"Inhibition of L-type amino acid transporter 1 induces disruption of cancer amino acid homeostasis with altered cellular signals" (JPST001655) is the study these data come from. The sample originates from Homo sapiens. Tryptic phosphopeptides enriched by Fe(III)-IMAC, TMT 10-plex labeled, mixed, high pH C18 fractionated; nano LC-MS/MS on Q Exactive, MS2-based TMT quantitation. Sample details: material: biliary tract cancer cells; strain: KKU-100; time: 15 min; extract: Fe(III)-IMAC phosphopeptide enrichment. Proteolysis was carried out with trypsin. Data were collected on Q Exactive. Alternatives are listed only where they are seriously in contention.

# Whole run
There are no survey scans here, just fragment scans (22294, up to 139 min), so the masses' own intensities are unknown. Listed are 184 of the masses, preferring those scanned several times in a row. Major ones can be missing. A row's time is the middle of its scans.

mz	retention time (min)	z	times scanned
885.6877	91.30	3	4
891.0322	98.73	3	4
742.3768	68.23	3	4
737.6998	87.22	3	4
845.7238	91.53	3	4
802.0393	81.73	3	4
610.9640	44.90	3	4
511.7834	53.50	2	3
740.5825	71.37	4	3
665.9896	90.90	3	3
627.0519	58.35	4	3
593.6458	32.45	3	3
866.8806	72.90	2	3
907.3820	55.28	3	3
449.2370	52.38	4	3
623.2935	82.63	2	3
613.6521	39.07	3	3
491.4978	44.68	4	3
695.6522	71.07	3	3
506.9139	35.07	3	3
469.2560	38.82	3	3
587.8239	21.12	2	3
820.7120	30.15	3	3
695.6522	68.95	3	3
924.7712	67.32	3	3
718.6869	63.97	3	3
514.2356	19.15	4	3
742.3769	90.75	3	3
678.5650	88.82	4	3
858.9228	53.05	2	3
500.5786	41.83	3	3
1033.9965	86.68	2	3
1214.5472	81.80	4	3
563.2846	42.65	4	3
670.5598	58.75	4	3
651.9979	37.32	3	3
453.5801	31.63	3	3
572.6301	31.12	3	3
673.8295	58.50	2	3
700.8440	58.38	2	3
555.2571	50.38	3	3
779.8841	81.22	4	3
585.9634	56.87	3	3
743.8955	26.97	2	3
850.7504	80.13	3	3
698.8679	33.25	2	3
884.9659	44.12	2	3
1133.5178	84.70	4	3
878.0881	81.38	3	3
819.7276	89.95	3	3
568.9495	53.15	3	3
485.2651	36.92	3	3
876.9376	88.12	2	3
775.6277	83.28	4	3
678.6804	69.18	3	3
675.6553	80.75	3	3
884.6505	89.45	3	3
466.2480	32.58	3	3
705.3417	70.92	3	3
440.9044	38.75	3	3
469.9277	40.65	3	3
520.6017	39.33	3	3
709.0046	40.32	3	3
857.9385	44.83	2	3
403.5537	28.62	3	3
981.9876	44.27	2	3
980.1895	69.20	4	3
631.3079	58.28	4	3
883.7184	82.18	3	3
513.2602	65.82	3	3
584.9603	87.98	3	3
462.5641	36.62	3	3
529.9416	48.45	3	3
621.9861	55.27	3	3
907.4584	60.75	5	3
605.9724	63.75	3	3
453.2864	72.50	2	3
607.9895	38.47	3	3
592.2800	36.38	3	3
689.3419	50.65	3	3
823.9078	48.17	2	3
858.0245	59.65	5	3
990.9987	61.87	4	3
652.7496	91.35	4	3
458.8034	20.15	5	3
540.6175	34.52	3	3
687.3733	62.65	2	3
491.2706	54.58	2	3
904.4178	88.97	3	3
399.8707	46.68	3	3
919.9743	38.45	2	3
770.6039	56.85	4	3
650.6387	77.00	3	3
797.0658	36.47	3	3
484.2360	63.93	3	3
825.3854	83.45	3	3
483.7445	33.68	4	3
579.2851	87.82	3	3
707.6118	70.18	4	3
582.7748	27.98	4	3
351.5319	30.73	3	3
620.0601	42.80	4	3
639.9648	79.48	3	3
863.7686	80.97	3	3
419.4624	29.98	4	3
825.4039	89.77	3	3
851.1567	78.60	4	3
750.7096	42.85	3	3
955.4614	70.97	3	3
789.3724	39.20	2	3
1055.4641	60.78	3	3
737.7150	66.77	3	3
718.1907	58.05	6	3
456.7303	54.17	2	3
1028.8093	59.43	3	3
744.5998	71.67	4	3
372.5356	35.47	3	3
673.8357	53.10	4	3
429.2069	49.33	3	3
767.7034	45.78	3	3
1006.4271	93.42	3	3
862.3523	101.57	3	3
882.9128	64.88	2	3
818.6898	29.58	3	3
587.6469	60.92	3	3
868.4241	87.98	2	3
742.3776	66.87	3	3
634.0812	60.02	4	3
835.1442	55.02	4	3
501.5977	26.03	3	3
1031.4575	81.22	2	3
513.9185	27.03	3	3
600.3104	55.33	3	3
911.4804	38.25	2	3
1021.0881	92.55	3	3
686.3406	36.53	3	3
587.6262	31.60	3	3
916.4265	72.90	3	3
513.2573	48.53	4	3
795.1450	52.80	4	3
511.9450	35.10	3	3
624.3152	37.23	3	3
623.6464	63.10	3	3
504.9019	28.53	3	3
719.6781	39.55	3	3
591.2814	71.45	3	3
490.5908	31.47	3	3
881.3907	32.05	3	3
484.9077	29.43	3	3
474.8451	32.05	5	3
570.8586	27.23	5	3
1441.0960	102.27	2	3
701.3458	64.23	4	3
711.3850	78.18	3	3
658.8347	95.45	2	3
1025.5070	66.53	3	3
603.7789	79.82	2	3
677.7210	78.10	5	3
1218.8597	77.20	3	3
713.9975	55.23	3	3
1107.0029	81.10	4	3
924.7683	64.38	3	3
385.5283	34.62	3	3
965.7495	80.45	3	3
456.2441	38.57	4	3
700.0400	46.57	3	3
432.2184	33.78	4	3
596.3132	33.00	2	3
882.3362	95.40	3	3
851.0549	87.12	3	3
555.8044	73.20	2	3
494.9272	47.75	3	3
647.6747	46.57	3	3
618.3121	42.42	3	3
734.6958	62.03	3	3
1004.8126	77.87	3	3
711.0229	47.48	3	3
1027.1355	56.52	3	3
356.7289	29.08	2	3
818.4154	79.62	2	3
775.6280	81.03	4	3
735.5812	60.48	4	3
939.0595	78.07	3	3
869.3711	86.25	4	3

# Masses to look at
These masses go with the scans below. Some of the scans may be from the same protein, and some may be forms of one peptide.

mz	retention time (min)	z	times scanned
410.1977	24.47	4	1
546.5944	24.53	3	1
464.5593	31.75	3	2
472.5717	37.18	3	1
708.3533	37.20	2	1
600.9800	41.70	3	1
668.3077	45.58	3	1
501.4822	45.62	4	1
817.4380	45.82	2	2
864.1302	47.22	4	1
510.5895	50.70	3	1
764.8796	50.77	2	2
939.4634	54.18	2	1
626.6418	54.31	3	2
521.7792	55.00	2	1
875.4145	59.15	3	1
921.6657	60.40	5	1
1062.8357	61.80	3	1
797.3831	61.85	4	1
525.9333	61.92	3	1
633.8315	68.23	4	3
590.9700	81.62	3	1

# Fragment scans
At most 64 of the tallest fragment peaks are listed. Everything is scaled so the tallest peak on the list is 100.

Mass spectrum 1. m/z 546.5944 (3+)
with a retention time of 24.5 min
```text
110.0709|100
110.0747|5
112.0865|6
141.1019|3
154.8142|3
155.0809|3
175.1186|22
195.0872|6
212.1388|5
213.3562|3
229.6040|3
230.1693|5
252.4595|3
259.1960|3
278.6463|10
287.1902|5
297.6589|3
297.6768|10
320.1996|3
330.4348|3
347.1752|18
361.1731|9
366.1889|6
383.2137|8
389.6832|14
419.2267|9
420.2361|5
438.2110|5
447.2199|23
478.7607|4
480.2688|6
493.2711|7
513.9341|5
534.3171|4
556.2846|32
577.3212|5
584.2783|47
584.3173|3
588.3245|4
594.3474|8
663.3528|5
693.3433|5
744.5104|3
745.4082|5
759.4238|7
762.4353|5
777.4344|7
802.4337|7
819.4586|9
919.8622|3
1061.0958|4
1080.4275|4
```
Assigned peaks: y1 at 175.12, b1 at 287.19, b2 at 447.22, b3 at 584.28, b4^2 at 361.17, b5^2 at 389.68, b6^2 at 438.21, y5-H3PO4 at 594.35, y5-H3PO4^2 at 297.68, y7-H3PO4 at 762.44, y8-H3PO4 at 819.46, y9-H3PO4^2 at 478.76, a1 at 259.20, a2 at 419.23, a3 at 556.28, p-H3PO4^3 at 513.93, int(GP) at 155.08, int(HG) at 195.09, Imm-H at 110.07, Imm-R-NH3 at 112.09, whole tag at 230.17
Top candidate: [TMT6plex]-GC[Carbamidomethyl]HHGPAPPS[Phospho]RR
Reliability: 99%
Other contenders: n/a
Source protein: Period circadian protein homolog 1 (PER1, O15534)

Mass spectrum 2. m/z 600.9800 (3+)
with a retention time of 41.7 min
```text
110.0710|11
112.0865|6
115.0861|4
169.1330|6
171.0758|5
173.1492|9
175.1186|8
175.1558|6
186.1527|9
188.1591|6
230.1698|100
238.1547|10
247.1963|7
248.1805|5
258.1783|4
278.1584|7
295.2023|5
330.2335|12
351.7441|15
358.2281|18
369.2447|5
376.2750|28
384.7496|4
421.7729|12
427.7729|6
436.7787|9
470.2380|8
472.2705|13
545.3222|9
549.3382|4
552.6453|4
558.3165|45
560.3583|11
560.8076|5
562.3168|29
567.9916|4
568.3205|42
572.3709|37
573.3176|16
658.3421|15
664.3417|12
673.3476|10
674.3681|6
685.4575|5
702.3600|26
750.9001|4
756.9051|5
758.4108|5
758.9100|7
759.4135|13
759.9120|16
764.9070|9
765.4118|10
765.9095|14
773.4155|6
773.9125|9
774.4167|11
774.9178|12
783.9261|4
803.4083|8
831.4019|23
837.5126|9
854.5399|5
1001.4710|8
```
Assigned peaks: y1 at 376.28, y3^2 at 295.20, y4^2 at 351.74, b1 at 358.23, b2 at 472.27, b3 at 573.32, b4 at 702.36, b5 at 831.40, y2-NH3^2 at 258.18, y3-NH3 at 572.37, y4-NH3 at 685.46, y6-H3PO4^2 at 436.78, b7-H3PO4 at 1001.47, b10-H3PO4^2 at 664.34, a1 at 330.23, a3 at 545.32, a4 at 674.37, a5 at 803.41, p-H3PO4^3 at 568.32, Imm-R-NH3 at 112.09, whole tag at 230.17
Top candidate: [TMT6plex]-QNTEES[Phospho]TIGRK[TMT6plex]
Reliability: 50%
Other contenders: [TMT6plex]-QNTEEST[Phospho]IGRK[TMT6plex] (confidence 45%)
Positional isomers that this scan does not fully resolve.
Source protein: Zinc transporter ZIP10 (SLC39A10, Q9ULF5)

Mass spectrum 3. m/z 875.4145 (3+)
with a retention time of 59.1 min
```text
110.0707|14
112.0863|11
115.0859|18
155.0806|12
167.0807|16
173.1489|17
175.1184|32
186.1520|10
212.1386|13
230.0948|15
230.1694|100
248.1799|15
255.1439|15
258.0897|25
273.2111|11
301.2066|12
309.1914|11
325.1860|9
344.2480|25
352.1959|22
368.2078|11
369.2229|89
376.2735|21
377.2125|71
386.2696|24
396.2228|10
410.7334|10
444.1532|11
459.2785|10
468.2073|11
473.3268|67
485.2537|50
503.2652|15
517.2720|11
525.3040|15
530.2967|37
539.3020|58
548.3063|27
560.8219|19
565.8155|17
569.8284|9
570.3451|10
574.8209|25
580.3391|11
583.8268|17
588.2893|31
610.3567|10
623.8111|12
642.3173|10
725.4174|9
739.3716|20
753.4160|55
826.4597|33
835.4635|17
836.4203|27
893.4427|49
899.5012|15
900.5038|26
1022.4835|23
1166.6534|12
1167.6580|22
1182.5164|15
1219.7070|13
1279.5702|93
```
Assigned peaks: y1 at 175.12, y3 at 369.22, y6 at 642.32, y7 at 739.37, y8 at 836.42, y9 at 893.44, y10 at 1022.48, y11 at 1182.52, y12 at 1279.57, b1 at 386.27, b9^2 at 588.29, b10^2 at 623.81, y2-NH3 at 255.14, y3-NH3 at 352.20, b4-NH3 at 580.34, b6-H3PO4 at 753.42, b6-H3PO4^2 at 377.21, b9-H3PO4^2 at 539.30, b10-H3PO4^2 at 574.82, int(PG) at 155.08, int(PC[Carbamidomethyl]-CO) at 230.09, int(PC[Carbamidomethyl]) at 258.09, int(PLN) at 325.19, int(PLNA) at 396.22, int(PC[Carbamidomethyl]EG) at 444.15, int(PPGSE) at 468.21, Imm-R-NH3 at 112.09, whole tag at 230.17
Top candidate: [TMT6plex]-RPGGSS[Phospho]PLNAVPC[Carbamidomethyl]EGPPGSEPPR
Reliability: 85%
Other contenders: [TMT6plex]-RPGGS[Phospho]SPLNAVPC[Carbamidomethyl]EGPPGSEPPR (confidence 10%)
Positional isomers that this scan does not fully resolve.
Source protein: Protein PRRC2A (PRRC2A, P48634)

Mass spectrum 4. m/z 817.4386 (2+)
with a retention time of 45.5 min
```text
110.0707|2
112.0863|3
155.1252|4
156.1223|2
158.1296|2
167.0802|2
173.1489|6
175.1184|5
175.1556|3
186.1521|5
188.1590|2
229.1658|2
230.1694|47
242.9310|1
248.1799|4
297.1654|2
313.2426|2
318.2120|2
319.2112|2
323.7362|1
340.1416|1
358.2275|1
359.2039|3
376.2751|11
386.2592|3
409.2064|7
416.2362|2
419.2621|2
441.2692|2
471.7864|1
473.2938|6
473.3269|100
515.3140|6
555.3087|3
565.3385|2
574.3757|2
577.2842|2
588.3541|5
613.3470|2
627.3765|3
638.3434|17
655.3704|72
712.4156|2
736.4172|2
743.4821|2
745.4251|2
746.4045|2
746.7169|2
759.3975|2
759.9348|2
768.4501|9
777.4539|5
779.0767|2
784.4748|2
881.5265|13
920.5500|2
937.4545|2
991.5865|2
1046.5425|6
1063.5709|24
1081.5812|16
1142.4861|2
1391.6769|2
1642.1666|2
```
Assigned peaks: y1 at 376.28, y2 at 473.33, y3 at 588.35, y5 at 784.47, y6 at 881.53, y6^2 at 441.27, b2 at 515.31, b3-NH3 at 555.31, b4-H3PO4 at 655.37, b8-H3PO4 at 1063.57, p-H3PO4^2 at 768.45, int(PPVD) at 409.21, Imm-R-NH3 at 112.09, whole tag at 230.17
Top candidate: [TMT6plex]-ERGT[Phospho]PPVDPK[TMT6plex]
Reliability: 99%
Other contenders: n/a
Source protein: Protein PRRC2A (PRRC2A, P48634)

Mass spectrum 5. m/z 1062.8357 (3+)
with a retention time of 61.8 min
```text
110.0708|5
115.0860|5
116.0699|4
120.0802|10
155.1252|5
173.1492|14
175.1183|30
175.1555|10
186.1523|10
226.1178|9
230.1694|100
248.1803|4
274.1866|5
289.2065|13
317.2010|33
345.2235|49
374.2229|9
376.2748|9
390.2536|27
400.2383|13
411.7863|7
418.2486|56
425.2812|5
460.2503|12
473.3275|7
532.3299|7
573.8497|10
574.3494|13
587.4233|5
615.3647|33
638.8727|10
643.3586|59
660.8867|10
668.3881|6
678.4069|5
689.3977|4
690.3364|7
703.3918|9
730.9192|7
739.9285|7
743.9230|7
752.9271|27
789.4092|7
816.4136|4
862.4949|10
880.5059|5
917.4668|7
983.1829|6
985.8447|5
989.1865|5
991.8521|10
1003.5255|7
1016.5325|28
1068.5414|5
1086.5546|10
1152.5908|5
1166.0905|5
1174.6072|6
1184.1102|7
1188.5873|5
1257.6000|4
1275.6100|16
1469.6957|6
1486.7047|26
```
Assigned peaks: y1 at 175.12, y2 at 274.19, y3 at 345.22, y4 at 460.25, y6 at 690.34, y7 at 789.41, y8 at 917.47, y9 at 1016.53, y11 at 1188.59, y12 at 1275.61, y14 at 1486.70, b1 at 317.20, b2 at 418.25, b4 at 643.36, y12-H2O at 1257.60, b2-H2O at 400.24, b9-H3PO4^2 at 660.89, a1 at 289.21, a2 at 390.25, a4 at 615.36, int(PQ) at 226.12, whole tag at 230.17
Top candidate: [TMT6plex]-STPQPPS[Phospho]GK[TMT6plex]TT[Phospho]PNSGDVQVTEDAVR
Reliability: 75%
Other contenders: [TMT6plex]-STPQPPS[Phospho]GK[TMT6plex]T[Phospho]TPNSGDVQVTEDAVR (confidence 10%); anything else (confidence 15%)
Positional isomers that this scan does not fully resolve.
Source protein: General transcription factor IIF subunit 1 (GTF2F1, P35269)

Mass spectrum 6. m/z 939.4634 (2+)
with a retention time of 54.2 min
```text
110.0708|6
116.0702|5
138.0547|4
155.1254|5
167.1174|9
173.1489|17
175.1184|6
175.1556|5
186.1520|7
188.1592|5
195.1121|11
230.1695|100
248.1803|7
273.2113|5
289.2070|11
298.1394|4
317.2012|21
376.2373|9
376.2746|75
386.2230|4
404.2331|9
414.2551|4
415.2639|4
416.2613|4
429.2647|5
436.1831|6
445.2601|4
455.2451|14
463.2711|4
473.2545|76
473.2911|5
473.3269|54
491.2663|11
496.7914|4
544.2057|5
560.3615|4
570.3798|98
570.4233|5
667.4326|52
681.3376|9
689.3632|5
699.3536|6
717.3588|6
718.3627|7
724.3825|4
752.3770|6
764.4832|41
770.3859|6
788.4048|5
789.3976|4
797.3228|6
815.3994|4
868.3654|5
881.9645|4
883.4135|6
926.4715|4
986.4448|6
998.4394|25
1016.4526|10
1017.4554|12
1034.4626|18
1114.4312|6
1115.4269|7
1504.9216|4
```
Assigned peaks: y1 at 376.27, y2 at 473.33, y3 at 570.38, y4 at 667.43, y5 at 764.48, b1 at 317.20, b2 at 404.23, b5 at 797.32, b6 at 868.37, b8 at 1114.43, b2-H2O at 386.22, b3-H3PO4 at 473.25, b5-H3PO4 at 699.35, b6-H3PO4 at 770.39, b8-H3PO4 at 1016.45, a1 at 289.21, a2 at 376.24, int(PP-CO) at 167.12, int(PP) at 195.11, int(PEA) at 298.14, int(PEAMD) at 544.21, whole tag at 230.17, b8-H3PO4 13C at 1017.46, b8 13C at 1115.43
Top candidate: [TMT6plex]-SSS[Phospho]PEAMDPPPPK[TMT6plex]
Reliability: 98%
Other contenders: n/a
Source protein: Zinc finger protein 580 (ZNF580, Q9UK33)

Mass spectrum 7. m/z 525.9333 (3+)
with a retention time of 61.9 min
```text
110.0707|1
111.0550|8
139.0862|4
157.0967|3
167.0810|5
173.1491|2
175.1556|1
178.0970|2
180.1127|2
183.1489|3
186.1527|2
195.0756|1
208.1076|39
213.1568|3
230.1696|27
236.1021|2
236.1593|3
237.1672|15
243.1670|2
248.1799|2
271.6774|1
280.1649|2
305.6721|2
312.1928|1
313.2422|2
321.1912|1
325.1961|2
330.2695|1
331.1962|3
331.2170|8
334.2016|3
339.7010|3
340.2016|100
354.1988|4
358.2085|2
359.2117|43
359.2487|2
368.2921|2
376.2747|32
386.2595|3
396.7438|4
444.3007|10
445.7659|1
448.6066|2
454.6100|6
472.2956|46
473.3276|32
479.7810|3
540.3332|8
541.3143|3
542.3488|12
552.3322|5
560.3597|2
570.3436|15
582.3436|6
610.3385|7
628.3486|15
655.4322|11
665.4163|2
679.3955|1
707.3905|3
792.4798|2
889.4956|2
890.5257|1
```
Assigned peaks: y1 at 376.27, y2 at 473.33, y2^2 at 237.17, b1 at 359.21, b2 at 472.30, y1-NH3 at 359.25, y3-H3PO4 at 542.35, y3-H3PO4^2 at 271.68, y4-H3PO4 at 655.43, b3-H2O at 541.31, b4-H3PO4 at 628.35, a1 at 331.22, a2 at 444.30, whole tag at 230.17
Top candidate: [TMT6plex]-ELSS[Phospho]PIS[Phospho]PK[TMT6plex]
Reliability: 90%
Other contenders: [TMT6plex]-ELS[Phospho]SPIS[Phospho]PK[TMT6plex] (confidence 10%)
Positional isomers that this scan does not fully resolve.
Source protein: Microtubule-associated protein 1A (MAP1A, P78559)

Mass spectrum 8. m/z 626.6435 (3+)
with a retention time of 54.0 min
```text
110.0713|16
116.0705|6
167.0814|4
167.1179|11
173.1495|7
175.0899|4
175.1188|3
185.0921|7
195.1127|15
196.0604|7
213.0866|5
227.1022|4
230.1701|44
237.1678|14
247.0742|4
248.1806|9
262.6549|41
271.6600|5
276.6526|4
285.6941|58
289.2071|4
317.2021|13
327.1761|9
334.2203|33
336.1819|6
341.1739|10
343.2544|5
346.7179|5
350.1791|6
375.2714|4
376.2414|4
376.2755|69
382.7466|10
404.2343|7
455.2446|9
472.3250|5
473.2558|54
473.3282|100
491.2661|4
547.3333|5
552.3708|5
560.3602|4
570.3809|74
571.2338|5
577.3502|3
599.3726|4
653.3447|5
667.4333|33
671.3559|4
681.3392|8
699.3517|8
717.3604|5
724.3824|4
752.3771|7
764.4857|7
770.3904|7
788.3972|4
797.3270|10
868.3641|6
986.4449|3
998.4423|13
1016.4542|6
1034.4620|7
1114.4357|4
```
Same neutral mass as scan 6, in a different charge state and at about the same time. The peaks in common include that scan's b5, b6, b8, y1, y2, y3, y4 and y5.
Assigned peaks: y1 at 376.28, y2 at 473.33, y2^2 at 237.17, y3 at 570.38, y3^2 at 285.69, y4 at 667.43, y4^2 at 334.22, y5 at 764.49, y5^2 at 382.75, b1 at 317.20, b2 at 404.23, b3 at 571.23, b5 at 797.33, b6 at 868.36, b8 at 1114.44, y3-H2O at 552.37, b3-H3PO4 at 473.26, b5-H3PO4 at 699.35, b6-H3PO4 at 770.39, b8-H3PO4 at 1016.45, a1 at 289.21, a2 at 376.24, int(PP-CO) at 167.12, int(DP-CO) at 185.09, int(PP) at 195.11, int(DP) at 213.09, int(PE) at 227.10, int(MD) at 247.07, whole tag at 230.17
Top candidate: [TMT6plex]-SSS[Phospho]PEAMDPPPPK[TMT6plex]
Reliability: 98%
Other contenders: n/a
Source protein: Zinc finger protein 580 (ZNF580, Q9UK33)

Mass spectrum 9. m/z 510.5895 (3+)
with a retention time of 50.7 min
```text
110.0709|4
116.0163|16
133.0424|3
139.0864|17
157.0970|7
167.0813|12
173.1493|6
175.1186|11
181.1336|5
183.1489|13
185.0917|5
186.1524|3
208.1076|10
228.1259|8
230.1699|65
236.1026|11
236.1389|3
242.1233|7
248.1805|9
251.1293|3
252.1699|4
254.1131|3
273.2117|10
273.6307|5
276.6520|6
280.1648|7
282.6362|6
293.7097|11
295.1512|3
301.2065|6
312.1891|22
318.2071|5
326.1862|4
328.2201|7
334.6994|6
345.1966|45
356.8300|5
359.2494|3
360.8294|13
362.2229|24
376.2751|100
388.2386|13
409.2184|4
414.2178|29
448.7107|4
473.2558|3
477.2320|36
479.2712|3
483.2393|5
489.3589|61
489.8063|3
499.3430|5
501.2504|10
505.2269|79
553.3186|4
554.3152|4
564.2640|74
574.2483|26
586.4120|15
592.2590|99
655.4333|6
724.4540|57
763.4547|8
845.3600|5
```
Assigned peaks: y1 at 376.28, y2 at 489.36, y3 at 586.41, y3^2 at 293.71, b1 at 345.20, b2 at 505.23, b3 at 592.26, y1-NH3 at 359.25, y4-H3PO4 at 655.43, y4-H3PO4^2 at 328.22, b3-H2O at 574.25, b6-H3PO4 at 845.36, a2 at 477.23, a3 at 564.26, int(SP-CO) at 157.10, int(SP-H2O) at 167.08, int(SP) at 185.09, Imm-C(cam) at 133.04, whole tag at 230.17
Top candidate: [TMT6plex]-DC[Carbamidomethyl]SPSS[Phospho]PLK[TMT6plex] isolated at M+1
Reliability: 75%
Other contenders: anything else (confidence 25%)
Source protein: DmX-like protein 1 (DMXL1, Q9Y485), if the peptide is right

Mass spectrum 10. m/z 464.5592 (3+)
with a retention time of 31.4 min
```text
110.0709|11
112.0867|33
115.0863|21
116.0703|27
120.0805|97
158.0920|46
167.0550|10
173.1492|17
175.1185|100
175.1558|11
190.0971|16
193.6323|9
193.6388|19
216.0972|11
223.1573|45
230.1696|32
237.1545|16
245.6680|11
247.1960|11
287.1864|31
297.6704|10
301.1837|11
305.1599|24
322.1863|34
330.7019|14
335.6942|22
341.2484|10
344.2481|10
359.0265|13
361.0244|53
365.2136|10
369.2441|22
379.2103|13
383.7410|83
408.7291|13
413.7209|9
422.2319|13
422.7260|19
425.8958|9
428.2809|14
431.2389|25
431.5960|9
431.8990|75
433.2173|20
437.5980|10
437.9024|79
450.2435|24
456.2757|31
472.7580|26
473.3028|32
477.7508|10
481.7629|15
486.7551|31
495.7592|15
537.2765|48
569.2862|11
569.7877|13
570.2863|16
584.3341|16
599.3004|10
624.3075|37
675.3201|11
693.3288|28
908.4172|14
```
Assigned peaks: y1 at 175.12, y2 at 322.19, y3 at 450.24, y4 at 537.28, y5 at 624.31, b1^2 at 193.64, b2 at 473.30, b2^2 at 237.15, b3^2 at 301.18, y1-NH3 at 158.09, y2-NH3 at 305.16, y3-NH3 at 433.22, y6-H3PO4 at 693.33, y8-H3PO4 at 908.42, b2-NH3 at 456.28, b3-NH3 at 584.33, b4-H3PO4^2 at 335.69, b5-H3PO4^2 at 379.21, b6-H3PO4^2 at 422.73, b7-H3PO4^2 at 486.76, p-H3PO4^3 at 431.90, int(SQ) at 216.10, Imm-R-NH3 at 112.09, Imm-F at 120.08, whole tag at 230.17
Top candidate: [TMT6plex]-RSQS[Phospho]SSQFR
Reliability: 99%
Other contenders: n/a
Source protein: Serine/threonine-protein phosphatase 2A 56 kDa regulatory subunit epsilon isoform (PPP2R5E, Q16537)

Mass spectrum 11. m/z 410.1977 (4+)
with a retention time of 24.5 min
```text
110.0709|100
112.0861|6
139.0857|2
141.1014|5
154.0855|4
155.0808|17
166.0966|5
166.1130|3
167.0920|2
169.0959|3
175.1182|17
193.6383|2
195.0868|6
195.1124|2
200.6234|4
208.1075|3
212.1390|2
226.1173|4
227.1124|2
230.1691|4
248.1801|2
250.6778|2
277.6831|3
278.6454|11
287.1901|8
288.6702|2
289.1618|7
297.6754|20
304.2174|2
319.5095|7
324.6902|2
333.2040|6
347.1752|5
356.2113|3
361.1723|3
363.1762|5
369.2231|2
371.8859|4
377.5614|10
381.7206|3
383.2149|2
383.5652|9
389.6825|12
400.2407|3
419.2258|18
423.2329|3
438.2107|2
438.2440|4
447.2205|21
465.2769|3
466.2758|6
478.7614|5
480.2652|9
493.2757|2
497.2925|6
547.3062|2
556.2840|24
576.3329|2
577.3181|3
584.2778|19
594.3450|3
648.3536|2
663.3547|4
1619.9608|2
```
Same neutral mass as scan 1, in a different charge state and at about the same time. Shared peaks include scan 1's b1, b2, b3, b4^2, b5^2, b6^2 and y1.
Assigned peaks: y1 at 175.12, y2^2 at 166.11, b1 at 287.19, b2 at 447.22, b3 at 584.28, b4^2 at 361.17, b5^2 at 389.68, b6^2 at 438.21, y3-H3PO4 at 400.24, y3-H3PO4^2 at 200.62, y4-H3PO4 at 497.29, y5-H3PO4 at 594.35, y5-H3PO4^2 at 297.68, y7-H3PO4^2 at 381.72, y9-H3PO4^2 at 478.76, a2 at 419.23, a3 at 556.28, int(PA-CO) at 141.10, int(GP) at 155.08, int(HG-CO) at 167.09, int(PA) at 169.10, int(HG) at 195.09, int(PP) at 195.11, int(GPA) at 226.12, int(HGPA) at 363.18, Imm-H at 110.07, Imm-R-NH3 at 112.09, whole tag at 230.17
Top candidate: [TMT6plex]-GC[Carbamidomethyl]HHGPAPPS[Phospho]RR
Reliability: 99%
Other contenders: n/a
Source protein: Period circadian protein homolog 1 (PER1, O15534)

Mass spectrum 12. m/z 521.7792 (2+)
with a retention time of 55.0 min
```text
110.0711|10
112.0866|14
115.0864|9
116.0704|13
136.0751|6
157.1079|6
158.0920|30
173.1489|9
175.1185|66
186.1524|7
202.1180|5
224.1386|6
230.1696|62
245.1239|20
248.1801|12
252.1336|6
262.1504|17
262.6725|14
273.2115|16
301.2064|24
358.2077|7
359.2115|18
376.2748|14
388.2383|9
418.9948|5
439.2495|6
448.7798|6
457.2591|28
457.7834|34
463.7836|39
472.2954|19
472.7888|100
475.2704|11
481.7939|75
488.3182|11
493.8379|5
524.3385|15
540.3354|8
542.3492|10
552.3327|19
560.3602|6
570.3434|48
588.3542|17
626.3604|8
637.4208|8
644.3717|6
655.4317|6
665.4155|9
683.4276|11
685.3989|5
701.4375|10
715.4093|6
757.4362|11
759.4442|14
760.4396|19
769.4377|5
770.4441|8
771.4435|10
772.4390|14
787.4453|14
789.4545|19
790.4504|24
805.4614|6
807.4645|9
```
Assigned peaks: y1 at 175.12, y2 at 262.15, y4 at 488.32, b1 at 301.21, b2 at 388.24, y1-H2O at 157.11, y1-NH3 at 158.09, y2-NH3 at 245.12, y3-NH3 at 358.21, y6-H3PO4 at 644.37, b3-H3PO4 at 457.26, b4-H3PO4 at 570.34, b5-H3PO4 at 683.43, a1 at 273.21, p-H3PO4^2 at 472.79, Imm-R-NH3 at 112.09, whole tag at 230.17
Top candidate: [TMT6plex]-ASS[Phospho]LLSR
Reliability: 98%
Other contenders: n/a
Source protein: Protein PRRC2A (PRRC2A, P48634)

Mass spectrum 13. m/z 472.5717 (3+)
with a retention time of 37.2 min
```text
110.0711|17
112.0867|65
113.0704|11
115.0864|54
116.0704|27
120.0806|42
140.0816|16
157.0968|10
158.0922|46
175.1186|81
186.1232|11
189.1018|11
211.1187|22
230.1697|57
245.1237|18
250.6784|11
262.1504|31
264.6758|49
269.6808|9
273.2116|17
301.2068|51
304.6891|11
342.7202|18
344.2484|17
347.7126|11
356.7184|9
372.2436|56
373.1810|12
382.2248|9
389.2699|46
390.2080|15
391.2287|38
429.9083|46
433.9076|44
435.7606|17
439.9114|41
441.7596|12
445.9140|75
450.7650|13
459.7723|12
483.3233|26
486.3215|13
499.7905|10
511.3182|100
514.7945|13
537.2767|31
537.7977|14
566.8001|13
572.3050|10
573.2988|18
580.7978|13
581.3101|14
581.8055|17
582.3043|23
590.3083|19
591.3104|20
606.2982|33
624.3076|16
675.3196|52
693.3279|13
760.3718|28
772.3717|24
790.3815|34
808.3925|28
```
Assigned peaks: y1 at 175.12, y2 at 262.15, y3 at 390.21, y4 at 537.28, y5 at 624.31, b1 at 301.21, b2 at 372.24, b3^2 at 264.68, y1-NH3 at 158.09, y2-NH3 at 245.12, y3-NH3 at 373.18, y5-H2O at 606.30, y6-H3PO4 at 693.33, y7-H3PO4 at 790.38, b3-NH3 at 511.32, b4-NH3^2 at 304.69, b5-H3PO4^2 at 347.71, b6-H3PO4^2 at 391.23, b9-H3PO4^2 at 572.31, a1 at 273.21, a2 at 344.25, p-H3PO4^3 at 439.91, Imm-R-NH3 at 112.09, Imm-F at 120.08, whole tag at 230.17
Top candidate: [TMT6plex]-AARPS[Phospho]SFQSR
Reliability: 55%
Other contenders: [TMT6plex]-AARPSS[Phospho]FQSR (confidence 40%)
Positional isomers that this scan does not fully resolve.
Source protein: Opioid growth factor receptor (OGFR, Q9NZT2)

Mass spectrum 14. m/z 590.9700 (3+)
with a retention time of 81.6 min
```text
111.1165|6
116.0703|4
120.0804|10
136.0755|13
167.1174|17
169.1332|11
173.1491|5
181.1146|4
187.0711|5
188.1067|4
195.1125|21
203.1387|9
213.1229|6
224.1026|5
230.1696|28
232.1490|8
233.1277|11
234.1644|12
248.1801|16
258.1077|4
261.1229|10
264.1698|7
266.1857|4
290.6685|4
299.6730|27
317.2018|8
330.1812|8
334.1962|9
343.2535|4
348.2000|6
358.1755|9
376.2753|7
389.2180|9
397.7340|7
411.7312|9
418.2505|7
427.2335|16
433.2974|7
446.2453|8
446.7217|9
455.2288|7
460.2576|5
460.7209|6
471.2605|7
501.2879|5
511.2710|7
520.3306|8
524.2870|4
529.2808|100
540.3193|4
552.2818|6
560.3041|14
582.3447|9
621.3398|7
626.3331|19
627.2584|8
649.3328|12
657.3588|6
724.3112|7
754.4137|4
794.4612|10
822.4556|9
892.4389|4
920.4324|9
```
Assigned peaks: y2 at 203.14, y5 at 560.30, y6 at 657.36, y7 at 754.41, b1 at 317.20, b2 at 446.25, b3 at 627.26, b4 at 724.31, b6 at 920.43, b3-H3PO4 at 529.28, b4-H3PO4 at 626.33, b6-H3PO4 at 822.46, a2 at 418.25, a6 at 892.44, int(PPY) at 358.18, int(PPPP) at 389.22, int(PPPY) at 455.23, int(PPYL) at 471.26, int(PPPPY) at 552.28, int(PPPPPY) at 649.33, Imm-Y at 136.08, whole tag at 230.17
Top candidate: [TMT6plex]-SET[Phospho]PPVPPPPPYLA
Reliability: 99%
Other contenders: n/a
Source protein: Protein PRRC2A (PRRC2A, P48634)

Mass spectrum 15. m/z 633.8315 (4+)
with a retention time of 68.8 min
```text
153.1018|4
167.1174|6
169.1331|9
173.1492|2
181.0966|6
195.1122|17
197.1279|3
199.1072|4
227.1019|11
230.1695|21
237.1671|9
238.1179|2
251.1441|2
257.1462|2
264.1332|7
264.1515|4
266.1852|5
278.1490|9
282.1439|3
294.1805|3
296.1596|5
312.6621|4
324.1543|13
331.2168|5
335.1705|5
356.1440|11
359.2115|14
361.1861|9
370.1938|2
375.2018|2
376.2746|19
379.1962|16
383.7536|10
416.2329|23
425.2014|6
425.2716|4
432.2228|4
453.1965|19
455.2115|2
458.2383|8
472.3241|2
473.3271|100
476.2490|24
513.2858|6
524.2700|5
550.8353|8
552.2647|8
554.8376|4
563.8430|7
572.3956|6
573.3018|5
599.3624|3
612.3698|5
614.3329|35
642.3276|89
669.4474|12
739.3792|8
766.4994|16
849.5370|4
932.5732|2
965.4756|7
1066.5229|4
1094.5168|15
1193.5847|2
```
Assigned peaks: y1 at 376.27, y2 at 473.33, y2^2 at 237.17, y3 at 572.40, y4 at 669.45, y5 at 766.50, y5^2 at 383.75, b1 at 359.21, b2 at 416.23, b3 at 513.29, b4 at 642.33, b5 at 739.38, b7 at 965.48, b8 at 1094.52, b9 at 1193.58, y6-H3PO4 at 849.54, y6-H3PO4^2 at 425.27, a1 at 331.22, a4 at 614.33, a8 at 1066.52, int(PP-CO) at 167.12, int(VP-CO) at 169.13, int(PT-H2O) at 181.10, int(PP) at 195.11, int(VP) at 197.13, int(PT) at 199.11, int(PE) at 227.10, int(PPT-H2O) at 278.15, int(VPP) at 294.18, int(PPT) at 296.16, int(PEP) at 324.15, int(PEE) at 356.14, int(EPPE) at 453.20, int(PEEV) at 455.21, int(PPEEV) at 552.26, whole tag at 230.17
Top candidate: [TMT6plex]-EGPEPPEEVPPPTT[Phospho]PPVPK[TMT6plex]
Reliability: 98%
Other contenders: n/a
Source protein: Protein PRRC2A (PRRC2A, P48634)

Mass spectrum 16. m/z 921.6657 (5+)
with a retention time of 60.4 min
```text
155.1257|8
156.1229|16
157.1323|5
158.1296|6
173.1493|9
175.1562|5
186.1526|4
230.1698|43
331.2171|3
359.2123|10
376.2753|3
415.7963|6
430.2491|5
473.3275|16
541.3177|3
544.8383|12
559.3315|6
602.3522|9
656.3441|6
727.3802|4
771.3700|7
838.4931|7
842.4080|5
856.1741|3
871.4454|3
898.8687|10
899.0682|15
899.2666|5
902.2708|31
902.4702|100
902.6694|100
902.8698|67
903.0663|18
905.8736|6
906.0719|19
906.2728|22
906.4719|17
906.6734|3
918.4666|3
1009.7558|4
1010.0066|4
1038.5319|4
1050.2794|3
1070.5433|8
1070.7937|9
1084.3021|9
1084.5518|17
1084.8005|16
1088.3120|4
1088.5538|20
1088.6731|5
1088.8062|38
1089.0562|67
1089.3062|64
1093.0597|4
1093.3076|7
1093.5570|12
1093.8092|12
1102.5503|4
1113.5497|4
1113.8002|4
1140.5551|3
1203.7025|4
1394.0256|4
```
Assigned peaks: b1 at 359.21, b3 at 602.35, b26^3 at 1070.54, a1 at 331.22, whole tag at 230.17
Top candidate: [TMT6plex]-ESRPGAVSFADVAVYFSPEEWEC[Carbamidomethyl]LRPAQRALYRDVM[Oxidation]R isolated at M+1
Reliability: 20%
Other contenders: [TMT6plex]-GPTPQRPGANPNPGQSVSVVC[Carbamidomethyl]PMEEEEEAAVAEK[TMT6plex]EPK[TMT6plex] isolated at M+1 (confidence 10%); [TMT6plex]-GPTPQRPGANPN[Deamidated]PGQSVSVVC[Carbamidomethyl]PMEEEEEAAVAEK[TMT6plex]EPK[TMT6plex] (confidence 10%); [TMT6plex]-GPTPQRPGAN[Deamidated]PNPGQSVSVVC[Carbamidomethyl]PMEEEEEAAVAEK[TMT6plex]EPK[TMT6plex] (confidence 10%); anything else (confidence 50%)

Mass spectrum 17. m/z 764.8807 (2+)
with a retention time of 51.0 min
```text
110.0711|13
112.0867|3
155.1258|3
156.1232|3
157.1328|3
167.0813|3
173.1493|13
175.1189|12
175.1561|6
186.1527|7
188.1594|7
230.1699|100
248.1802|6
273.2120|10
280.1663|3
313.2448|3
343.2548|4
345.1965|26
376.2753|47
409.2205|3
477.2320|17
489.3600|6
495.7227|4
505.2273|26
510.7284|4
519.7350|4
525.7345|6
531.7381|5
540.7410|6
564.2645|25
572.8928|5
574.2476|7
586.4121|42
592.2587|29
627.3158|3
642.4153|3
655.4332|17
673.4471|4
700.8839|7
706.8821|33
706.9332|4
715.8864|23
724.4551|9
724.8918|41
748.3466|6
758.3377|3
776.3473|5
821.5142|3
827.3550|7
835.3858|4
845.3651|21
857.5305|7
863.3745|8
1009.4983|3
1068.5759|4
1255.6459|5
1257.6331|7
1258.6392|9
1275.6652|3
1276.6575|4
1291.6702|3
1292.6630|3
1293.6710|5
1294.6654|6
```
Assigned peaks: y1 at 376.28, y2 at 489.36, y3 at 586.41, b1 at 345.20, b2 at 505.23, b3 at 592.26, b5 at 776.35, y4-H3PO4 at 655.43, b3-H2O at 574.25, b5-H2O at 758.34, b6-H3PO4 at 845.37, a2 at 477.23, a3 at 564.26, a5 at 748.35, p-H3PO4^2 at 715.89, whole tag at 230.17
Top candidate: [TMT6plex]-DC[Carbamidomethyl]SPSS[Phospho]PLK[TMT6plex]
Reliability: 90%
Other contenders: n/a
Source protein: DmX-like protein 1 (DMXL1, Q9Y485)

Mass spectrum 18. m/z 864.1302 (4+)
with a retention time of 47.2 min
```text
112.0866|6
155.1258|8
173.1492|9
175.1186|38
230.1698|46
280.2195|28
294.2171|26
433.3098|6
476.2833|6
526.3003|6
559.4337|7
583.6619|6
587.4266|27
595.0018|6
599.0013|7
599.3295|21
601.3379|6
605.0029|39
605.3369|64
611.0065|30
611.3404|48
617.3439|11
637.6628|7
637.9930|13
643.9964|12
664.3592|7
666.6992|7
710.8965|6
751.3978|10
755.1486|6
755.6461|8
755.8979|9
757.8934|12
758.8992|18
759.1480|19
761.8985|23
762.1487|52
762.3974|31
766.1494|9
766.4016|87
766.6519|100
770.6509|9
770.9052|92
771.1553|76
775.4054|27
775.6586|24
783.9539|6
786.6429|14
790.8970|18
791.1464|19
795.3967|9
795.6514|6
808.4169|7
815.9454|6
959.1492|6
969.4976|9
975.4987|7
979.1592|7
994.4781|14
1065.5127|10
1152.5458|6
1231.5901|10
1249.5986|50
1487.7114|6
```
Assigned peaks: y1 at 175.12, y4 at 476.28, y6 at 664.36, y7 at 751.40, y8 at 808.42, y10 at 994.48, y11 at 1065.51, y12 at 1152.55, y13 at 1249.60, b1 at 587.43, b1^2 at 294.22, y13-H2O at 1231.59, a1 at 559.43, Imm-R-NH3 at 112.09, whole tag at 230.17
Top candidate: [TMT6plex]-K[TMT6plex]PS[Phospho]GGSS[Phospho]RGNS[Phospho]RPGT[Phospho]PSAEGGSTSSTLR
Reliability: 25%
Other contenders: [TMT6plex]-K[TMT6plex]PS[Phospho]GGS[Phospho]SRGNS[Phospho]RPGT[Phospho]PSAEGGSTSSTLR (confidence 20%); [TMT6plex]-K[TMT6plex]PS[Phospho]GGS[Phospho]S[Phospho]RGNSRPGT[Phospho]PSAEGGSTSSTLR (confidence 20%); [TMT6plex]-K[TMT6plex]PSGGS[Phospho]S[Phospho]RGNS[Phospho]RPGT[Phospho]PSAEGGSTSSTLR (confidence 10%); anything else (confidence 25%)
Positional isomers that this scan does not fully resolve.
Source protein: General transcription factor IIF subunit 1 (GTF2F1, P35269), if the peptide is right

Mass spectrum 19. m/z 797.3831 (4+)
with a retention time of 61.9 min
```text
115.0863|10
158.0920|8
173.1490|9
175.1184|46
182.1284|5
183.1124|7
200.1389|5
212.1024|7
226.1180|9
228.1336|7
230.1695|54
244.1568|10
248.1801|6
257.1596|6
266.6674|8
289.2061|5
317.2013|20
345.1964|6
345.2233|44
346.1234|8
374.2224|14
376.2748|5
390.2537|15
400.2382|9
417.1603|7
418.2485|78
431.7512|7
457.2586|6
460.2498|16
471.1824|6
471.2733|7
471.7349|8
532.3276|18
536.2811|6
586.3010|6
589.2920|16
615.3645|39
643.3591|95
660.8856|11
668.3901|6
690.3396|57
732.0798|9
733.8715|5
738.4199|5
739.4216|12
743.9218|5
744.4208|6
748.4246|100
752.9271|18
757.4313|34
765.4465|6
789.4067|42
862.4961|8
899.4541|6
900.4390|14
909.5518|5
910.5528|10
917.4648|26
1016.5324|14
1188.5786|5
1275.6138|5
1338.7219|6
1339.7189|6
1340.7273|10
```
Assigned peaks: y1 at 175.12, y3 at 345.22, y4 at 460.25, y5 at 589.29, y6 at 690.34, y7 at 789.41, y8 at 917.46, y9 at 1016.53, y11 at 1188.58, y12 at 1275.61, b1 at 317.20, b2 at 418.25, b4 at 643.36, y1-NH3 at 158.09, y2-NH3 at 257.16, y8-H2O at 899.45, y8-NH3 at 900.44, b2-H2O at 400.24, b9-H3PO4^2 at 660.89, a1 at 289.21, a2 at 390.25, a4 at 615.36, int(VQ-CO) at 200.14, int(PN) at 212.10, int(PQ) at 226.12, int(VQ) at 228.13, int(TED) at 346.12, int(TEDA) at 417.16, int(PNSGD) at 471.18, whole tag at 230.17
Top candidate: [TMT6plex]-STPQPPS[Phospho]GK[TMT6plex]TT[Phospho]PNSGDVQVTEDAVR
Reliability: 70%
Other contenders: [TMT6plex]-STPQPPS[Phospho]GK[TMT6plex]T[Phospho]TPNSGDVQVTEDAVR (confidence 15%); [TMT6plex]-STPQPPSGK[TMT6plex]T[Phospho]T[Phospho]PNSGDVQVTEDAVR (confidence 5%)
Positional isomers that this scan does not fully resolve.
Source protein: General transcription factor IIF subunit 1 (GTF2F1, P35269)

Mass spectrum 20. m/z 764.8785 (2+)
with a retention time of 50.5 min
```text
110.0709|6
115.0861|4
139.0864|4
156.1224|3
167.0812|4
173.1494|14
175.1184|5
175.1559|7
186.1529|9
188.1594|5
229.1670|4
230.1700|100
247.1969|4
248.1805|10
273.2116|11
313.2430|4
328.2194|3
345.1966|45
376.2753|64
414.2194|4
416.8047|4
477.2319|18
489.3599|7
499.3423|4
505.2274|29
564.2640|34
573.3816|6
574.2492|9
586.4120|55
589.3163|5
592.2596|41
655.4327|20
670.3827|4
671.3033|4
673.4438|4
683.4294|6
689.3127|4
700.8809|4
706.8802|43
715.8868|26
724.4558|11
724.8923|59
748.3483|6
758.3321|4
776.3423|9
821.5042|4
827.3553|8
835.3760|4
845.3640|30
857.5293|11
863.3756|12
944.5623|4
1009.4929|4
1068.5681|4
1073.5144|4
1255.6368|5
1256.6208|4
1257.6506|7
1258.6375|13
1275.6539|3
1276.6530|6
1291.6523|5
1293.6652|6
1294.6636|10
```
Same precursor as scan 17. Shared peaks include scan 17's b1, b2, b3, b5, y1, y2 and y3.
Assigned peaks: y1 at 376.28, y2 at 489.36, y3 at 586.41, b1 at 345.20, b2 at 505.23, b3 at 592.26, b4 at 689.31, b5 at 776.34, y4-H3PO4 at 655.43, y4-H3PO4^2 at 328.22, b3-H2O at 574.25, b4-H2O at 671.30, b5-H2O at 758.33, b6-H3PO4 at 845.36, a2 at 477.23, a3 at 564.26, a5 at 748.35, p-H3PO4^2 at 715.89, whole tag at 230.17
Top candidate: [TMT6plex]-DC[Carbamidomethyl]SPSS[Phospho]PLK[TMT6plex]
Reliability: 98%
Other contenders: n/a
Source protein: DmX-like protein 1 (DMXL1, Q9Y485)

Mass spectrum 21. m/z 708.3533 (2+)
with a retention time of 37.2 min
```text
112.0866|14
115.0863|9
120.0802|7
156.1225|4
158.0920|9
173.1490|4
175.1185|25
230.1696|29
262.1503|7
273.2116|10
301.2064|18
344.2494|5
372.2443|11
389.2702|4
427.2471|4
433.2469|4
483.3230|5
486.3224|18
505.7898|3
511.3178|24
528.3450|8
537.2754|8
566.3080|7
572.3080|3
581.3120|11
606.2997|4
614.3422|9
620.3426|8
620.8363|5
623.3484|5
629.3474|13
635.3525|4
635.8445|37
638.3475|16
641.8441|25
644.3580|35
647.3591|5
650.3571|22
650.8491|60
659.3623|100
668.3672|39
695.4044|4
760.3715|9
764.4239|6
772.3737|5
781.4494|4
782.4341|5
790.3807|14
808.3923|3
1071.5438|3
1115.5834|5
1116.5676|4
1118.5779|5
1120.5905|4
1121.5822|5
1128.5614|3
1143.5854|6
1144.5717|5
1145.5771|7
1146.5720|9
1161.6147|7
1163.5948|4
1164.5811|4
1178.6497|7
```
Assigned peaks: y1 at 175.12, y2 at 262.15, y4 at 537.28, b1 at 301.21, b2 at 372.24, b3 at 528.35, y1-NH3 at 158.09, y5-H3PO4 at 606.30, y7-H3PO4 at 790.38, b3-NH3 at 511.32, b5-NH3 at 695.40, b6-H3PO4 at 781.45, b9-H3PO4^2 at 572.31, a1 at 273.21, a2 at 344.25, p-H3PO4^2 at 659.36, Imm-R-NH3 at 112.09, Imm-F at 120.08, whole tag at 230.17
Top candidate: [TMT6plex]-AARPSS[Phospho]FQSR
Reliability: 90%
Other contenders: [TMT6plex]-AARPS[Phospho]SFQSR (confidence 5%)
Positional isomers that this scan does not fully resolve.
Source protein: Opioid growth factor receptor (OGFR, Q9NZT2)

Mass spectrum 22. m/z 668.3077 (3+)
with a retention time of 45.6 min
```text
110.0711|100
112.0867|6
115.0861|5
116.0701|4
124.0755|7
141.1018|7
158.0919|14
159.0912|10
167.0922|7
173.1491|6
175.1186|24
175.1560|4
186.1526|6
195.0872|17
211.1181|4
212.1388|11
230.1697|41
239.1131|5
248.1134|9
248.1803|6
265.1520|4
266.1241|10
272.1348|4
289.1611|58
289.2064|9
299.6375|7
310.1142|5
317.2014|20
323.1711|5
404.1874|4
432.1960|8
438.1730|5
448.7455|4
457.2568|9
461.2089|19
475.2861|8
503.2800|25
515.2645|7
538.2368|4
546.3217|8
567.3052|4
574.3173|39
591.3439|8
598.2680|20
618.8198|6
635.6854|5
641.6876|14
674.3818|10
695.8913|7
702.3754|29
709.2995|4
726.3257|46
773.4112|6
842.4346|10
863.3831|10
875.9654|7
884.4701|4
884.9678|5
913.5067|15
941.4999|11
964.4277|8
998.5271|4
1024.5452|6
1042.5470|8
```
Assigned peaks: y1 at 175.12, y3 at 289.16, y4 at 404.19, y5 at 461.21, y6 at 598.27, y6^2 at 299.64, y8 at 726.33, y9 at 863.38, y9^2 at 432.20, y10 at 964.43, b1 at 317.20, b2 at 503.28, b3 at 574.32, b4 at 702.38, b5 at 773.41, y1-NH3 at 158.09, y3-NH3 at 272.13, y8-NH3 at 709.30, b6-H3PO4 at 842.43, b7-H3PO4 at 941.50, b8-H3PO4 at 1042.55, b10-H3PO4^2 at 618.82, a1 at 289.21, a2 at 475.29, a3 at 546.32, a4 at 674.38, int(HG-CO) at 167.09, int(HG) at 195.09, int(TH-CO) at 211.12, int(TH) at 239.11, int(HGA) at 266.12, int(HGD) at 310.11, Imm-H at 110.07, Imm-R-NH3 at 112.09, Imm-W at 159.09, whole tag at 230.17
Top candidate: [TMT6plex]-SWAQAS[Phospho]VTHGAHGDGGR
Reliability: 98%
Other contenders: n/a
Source protein: Protein PRRC2A (PRRC2A, P48634)

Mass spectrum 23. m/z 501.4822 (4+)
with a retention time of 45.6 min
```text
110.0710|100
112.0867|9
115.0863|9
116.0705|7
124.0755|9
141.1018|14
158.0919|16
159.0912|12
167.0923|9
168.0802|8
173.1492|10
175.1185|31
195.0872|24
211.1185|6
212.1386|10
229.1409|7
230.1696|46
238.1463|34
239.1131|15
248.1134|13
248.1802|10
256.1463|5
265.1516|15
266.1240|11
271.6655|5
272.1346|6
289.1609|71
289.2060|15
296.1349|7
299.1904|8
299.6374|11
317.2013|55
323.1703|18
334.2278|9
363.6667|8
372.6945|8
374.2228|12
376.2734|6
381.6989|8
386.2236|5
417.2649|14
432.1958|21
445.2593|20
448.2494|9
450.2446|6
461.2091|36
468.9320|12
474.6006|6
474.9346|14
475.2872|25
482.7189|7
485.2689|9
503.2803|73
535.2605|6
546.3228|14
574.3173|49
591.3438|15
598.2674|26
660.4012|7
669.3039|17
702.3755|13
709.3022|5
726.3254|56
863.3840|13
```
The same neutral mass as scan 22, in a different charge state and at about the same time. The peaks in common include that scan's y1, y3, y5, y6, y6^2, y8, y9 and y9^2.
Assigned peaks: y1 at 175.12, y3 at 289.16, y5 at 461.21, y6 at 598.27, y6^2 at 299.64, y7 at 669.30, y8 at 726.33, y8^2 at 363.67, y9 at 863.38, y9^2 at 432.20, y10^2 at 482.72, b1 at 317.20, b2 at 503.28, b3 at 574.32, b4 at 702.38, y1-NH3 at 158.09, y3-NH3 at 272.13, y8-NH3 at 709.30, b2-H2O at 485.27, a1 at 289.21, a2 at 475.29, a3 at 546.32, int(HG-CO) at 167.09, int(HG) at 195.09, int(TH-CO) at 211.12, int(TH) at 239.11, int(HGA) at 266.12, int(THG) at 296.13, Imm-H at 110.07, Imm-R-NH3 at 112.09, Imm-W at 159.09, whole tag at 230.17
Top candidate: [TMT6plex]-SWAQAS[Phospho]VTHGAHGDGGR
Reliability: 98%
Other contenders: n/a
Source protein: Protein PRRC2A (PRRC2A, P48634)

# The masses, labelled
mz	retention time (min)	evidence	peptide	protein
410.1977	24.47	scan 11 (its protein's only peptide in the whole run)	[TMT6plex]-GC[Carbamidomethyl]HHGPAPPS[Phospho]RR	PER1 (rests on one peptide)
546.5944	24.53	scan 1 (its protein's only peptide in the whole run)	[TMT6plex]-GC[Carbamidomethyl]HHGPAPPS[Phospho]RR	PER1 (rests on one peptide)
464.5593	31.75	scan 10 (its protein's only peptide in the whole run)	[TMT6plex]-RSQS[Phospho]SSQFR	PPP2R5E (rests on one peptide)
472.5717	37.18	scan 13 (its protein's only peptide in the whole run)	[TMT6plex]-AARPS[Phospho]SFQSR (site uncertain)	OGFR (rests on one peptide)
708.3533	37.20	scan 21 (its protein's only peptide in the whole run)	[TMT6plex]-AARPSS[Phospho]FQSR (site uncertain)	OGFR (rests on one peptide)
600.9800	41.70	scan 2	[TMT6plex]-QNTEES[Phospho]TIGRK[TMT6plex] (site uncertain)	SLC39A10
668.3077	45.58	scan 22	[TMT6plex]-SWAQAS[Phospho]VTHGAHGDGGR	PRRC2A
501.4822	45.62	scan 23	[TMT6plex]-SWAQAS[Phospho]VTHGAHGDGGR	PRRC2A
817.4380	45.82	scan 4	[TMT6plex]-ERGT[Phospho]PPVDPK[TMT6plex]	PRRC2A
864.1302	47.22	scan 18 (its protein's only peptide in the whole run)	[TMT6plex]-K[TMT6plex]PS[Phospho]GGSS[Phospho]RGNS[Phospho]RPGT[Phospho]PSAEGGSTSSTLR (only a guess)	GTF2F1, if the peptide is right (rests on one peptide)
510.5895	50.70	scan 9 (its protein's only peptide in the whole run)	[TMT6plex]-DC[Carbamidomethyl]SPSS[Phospho]PLK[TMT6plex] isolated at M+1 (uncertain)	DMXL1, if the peptide is right (rests on one peptide)
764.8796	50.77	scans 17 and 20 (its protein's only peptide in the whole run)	[TMT6plex]-DC[Carbamidomethyl]SPSS[Phospho]PLK[TMT6plex]	DMXL1 (rests on one peptide)
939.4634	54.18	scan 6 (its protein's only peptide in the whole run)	[TMT6plex]-SSS[Phospho]PEAMDPPPPK[TMT6plex]	ZNF580 (rests on one peptide)
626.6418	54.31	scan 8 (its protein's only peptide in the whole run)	[TMT6plex]-SSS[Phospho]PEAMDPPPPK[TMT6plex]	ZNF580 (rests on one peptide)
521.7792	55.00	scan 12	[TMT6plex]-ASS[Phospho]LLSR	PRRC2A
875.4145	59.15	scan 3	[TMT6plex]-RPGGSS[Phospho]PLNAVPC[Carbamidomethyl]EGPPGSEPPR (site uncertain)	PRRC2A
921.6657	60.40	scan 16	[TMT6plex]-ESRPGAVSFADVAVYFSPEEWEC[Carbamidomethyl]LRPAQRALYRDVM[Oxidation]R isolated at M+1 (only a guess)	-
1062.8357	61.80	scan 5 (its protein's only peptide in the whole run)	[TMT6plex]-STPQPPS[Phospho]GK[TMT6plex]TT[Phospho]PNSGDVQVTEDAVR (site uncertain)	GTF2F1 (rests on one peptide)
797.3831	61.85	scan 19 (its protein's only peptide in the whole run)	[TMT6plex]-STPQPPS[Phospho]GK[TMT6plex]TT[Phospho]PNSGDVQVTEDAVR (site uncertain)	GTF2F1 (rests on one peptide)
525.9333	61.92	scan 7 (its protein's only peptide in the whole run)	[TMT6plex]-ELSS[Phospho]PIS[Phospho]PK[TMT6plex] (site uncertain)	MAP1A (rests on one peptide)
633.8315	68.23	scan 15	[TMT6plex]-EGPEPPEEVPPPTT[Phospho]PPVPK[TMT6plex]	PRRC2A
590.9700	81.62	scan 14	[TMT6plex]-SET[Phospho]PPVPPPPPYLA	PRRC2A

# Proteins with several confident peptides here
- Scans 3, 4, 12, 14, 15, 22 and 23: 6 peptides of Protein PRRC2A (PRRC2A, P48634). These scans cover residues 141-164, 597-615, 779-788, 823-836 and 1686-1708 of its 2157 residues.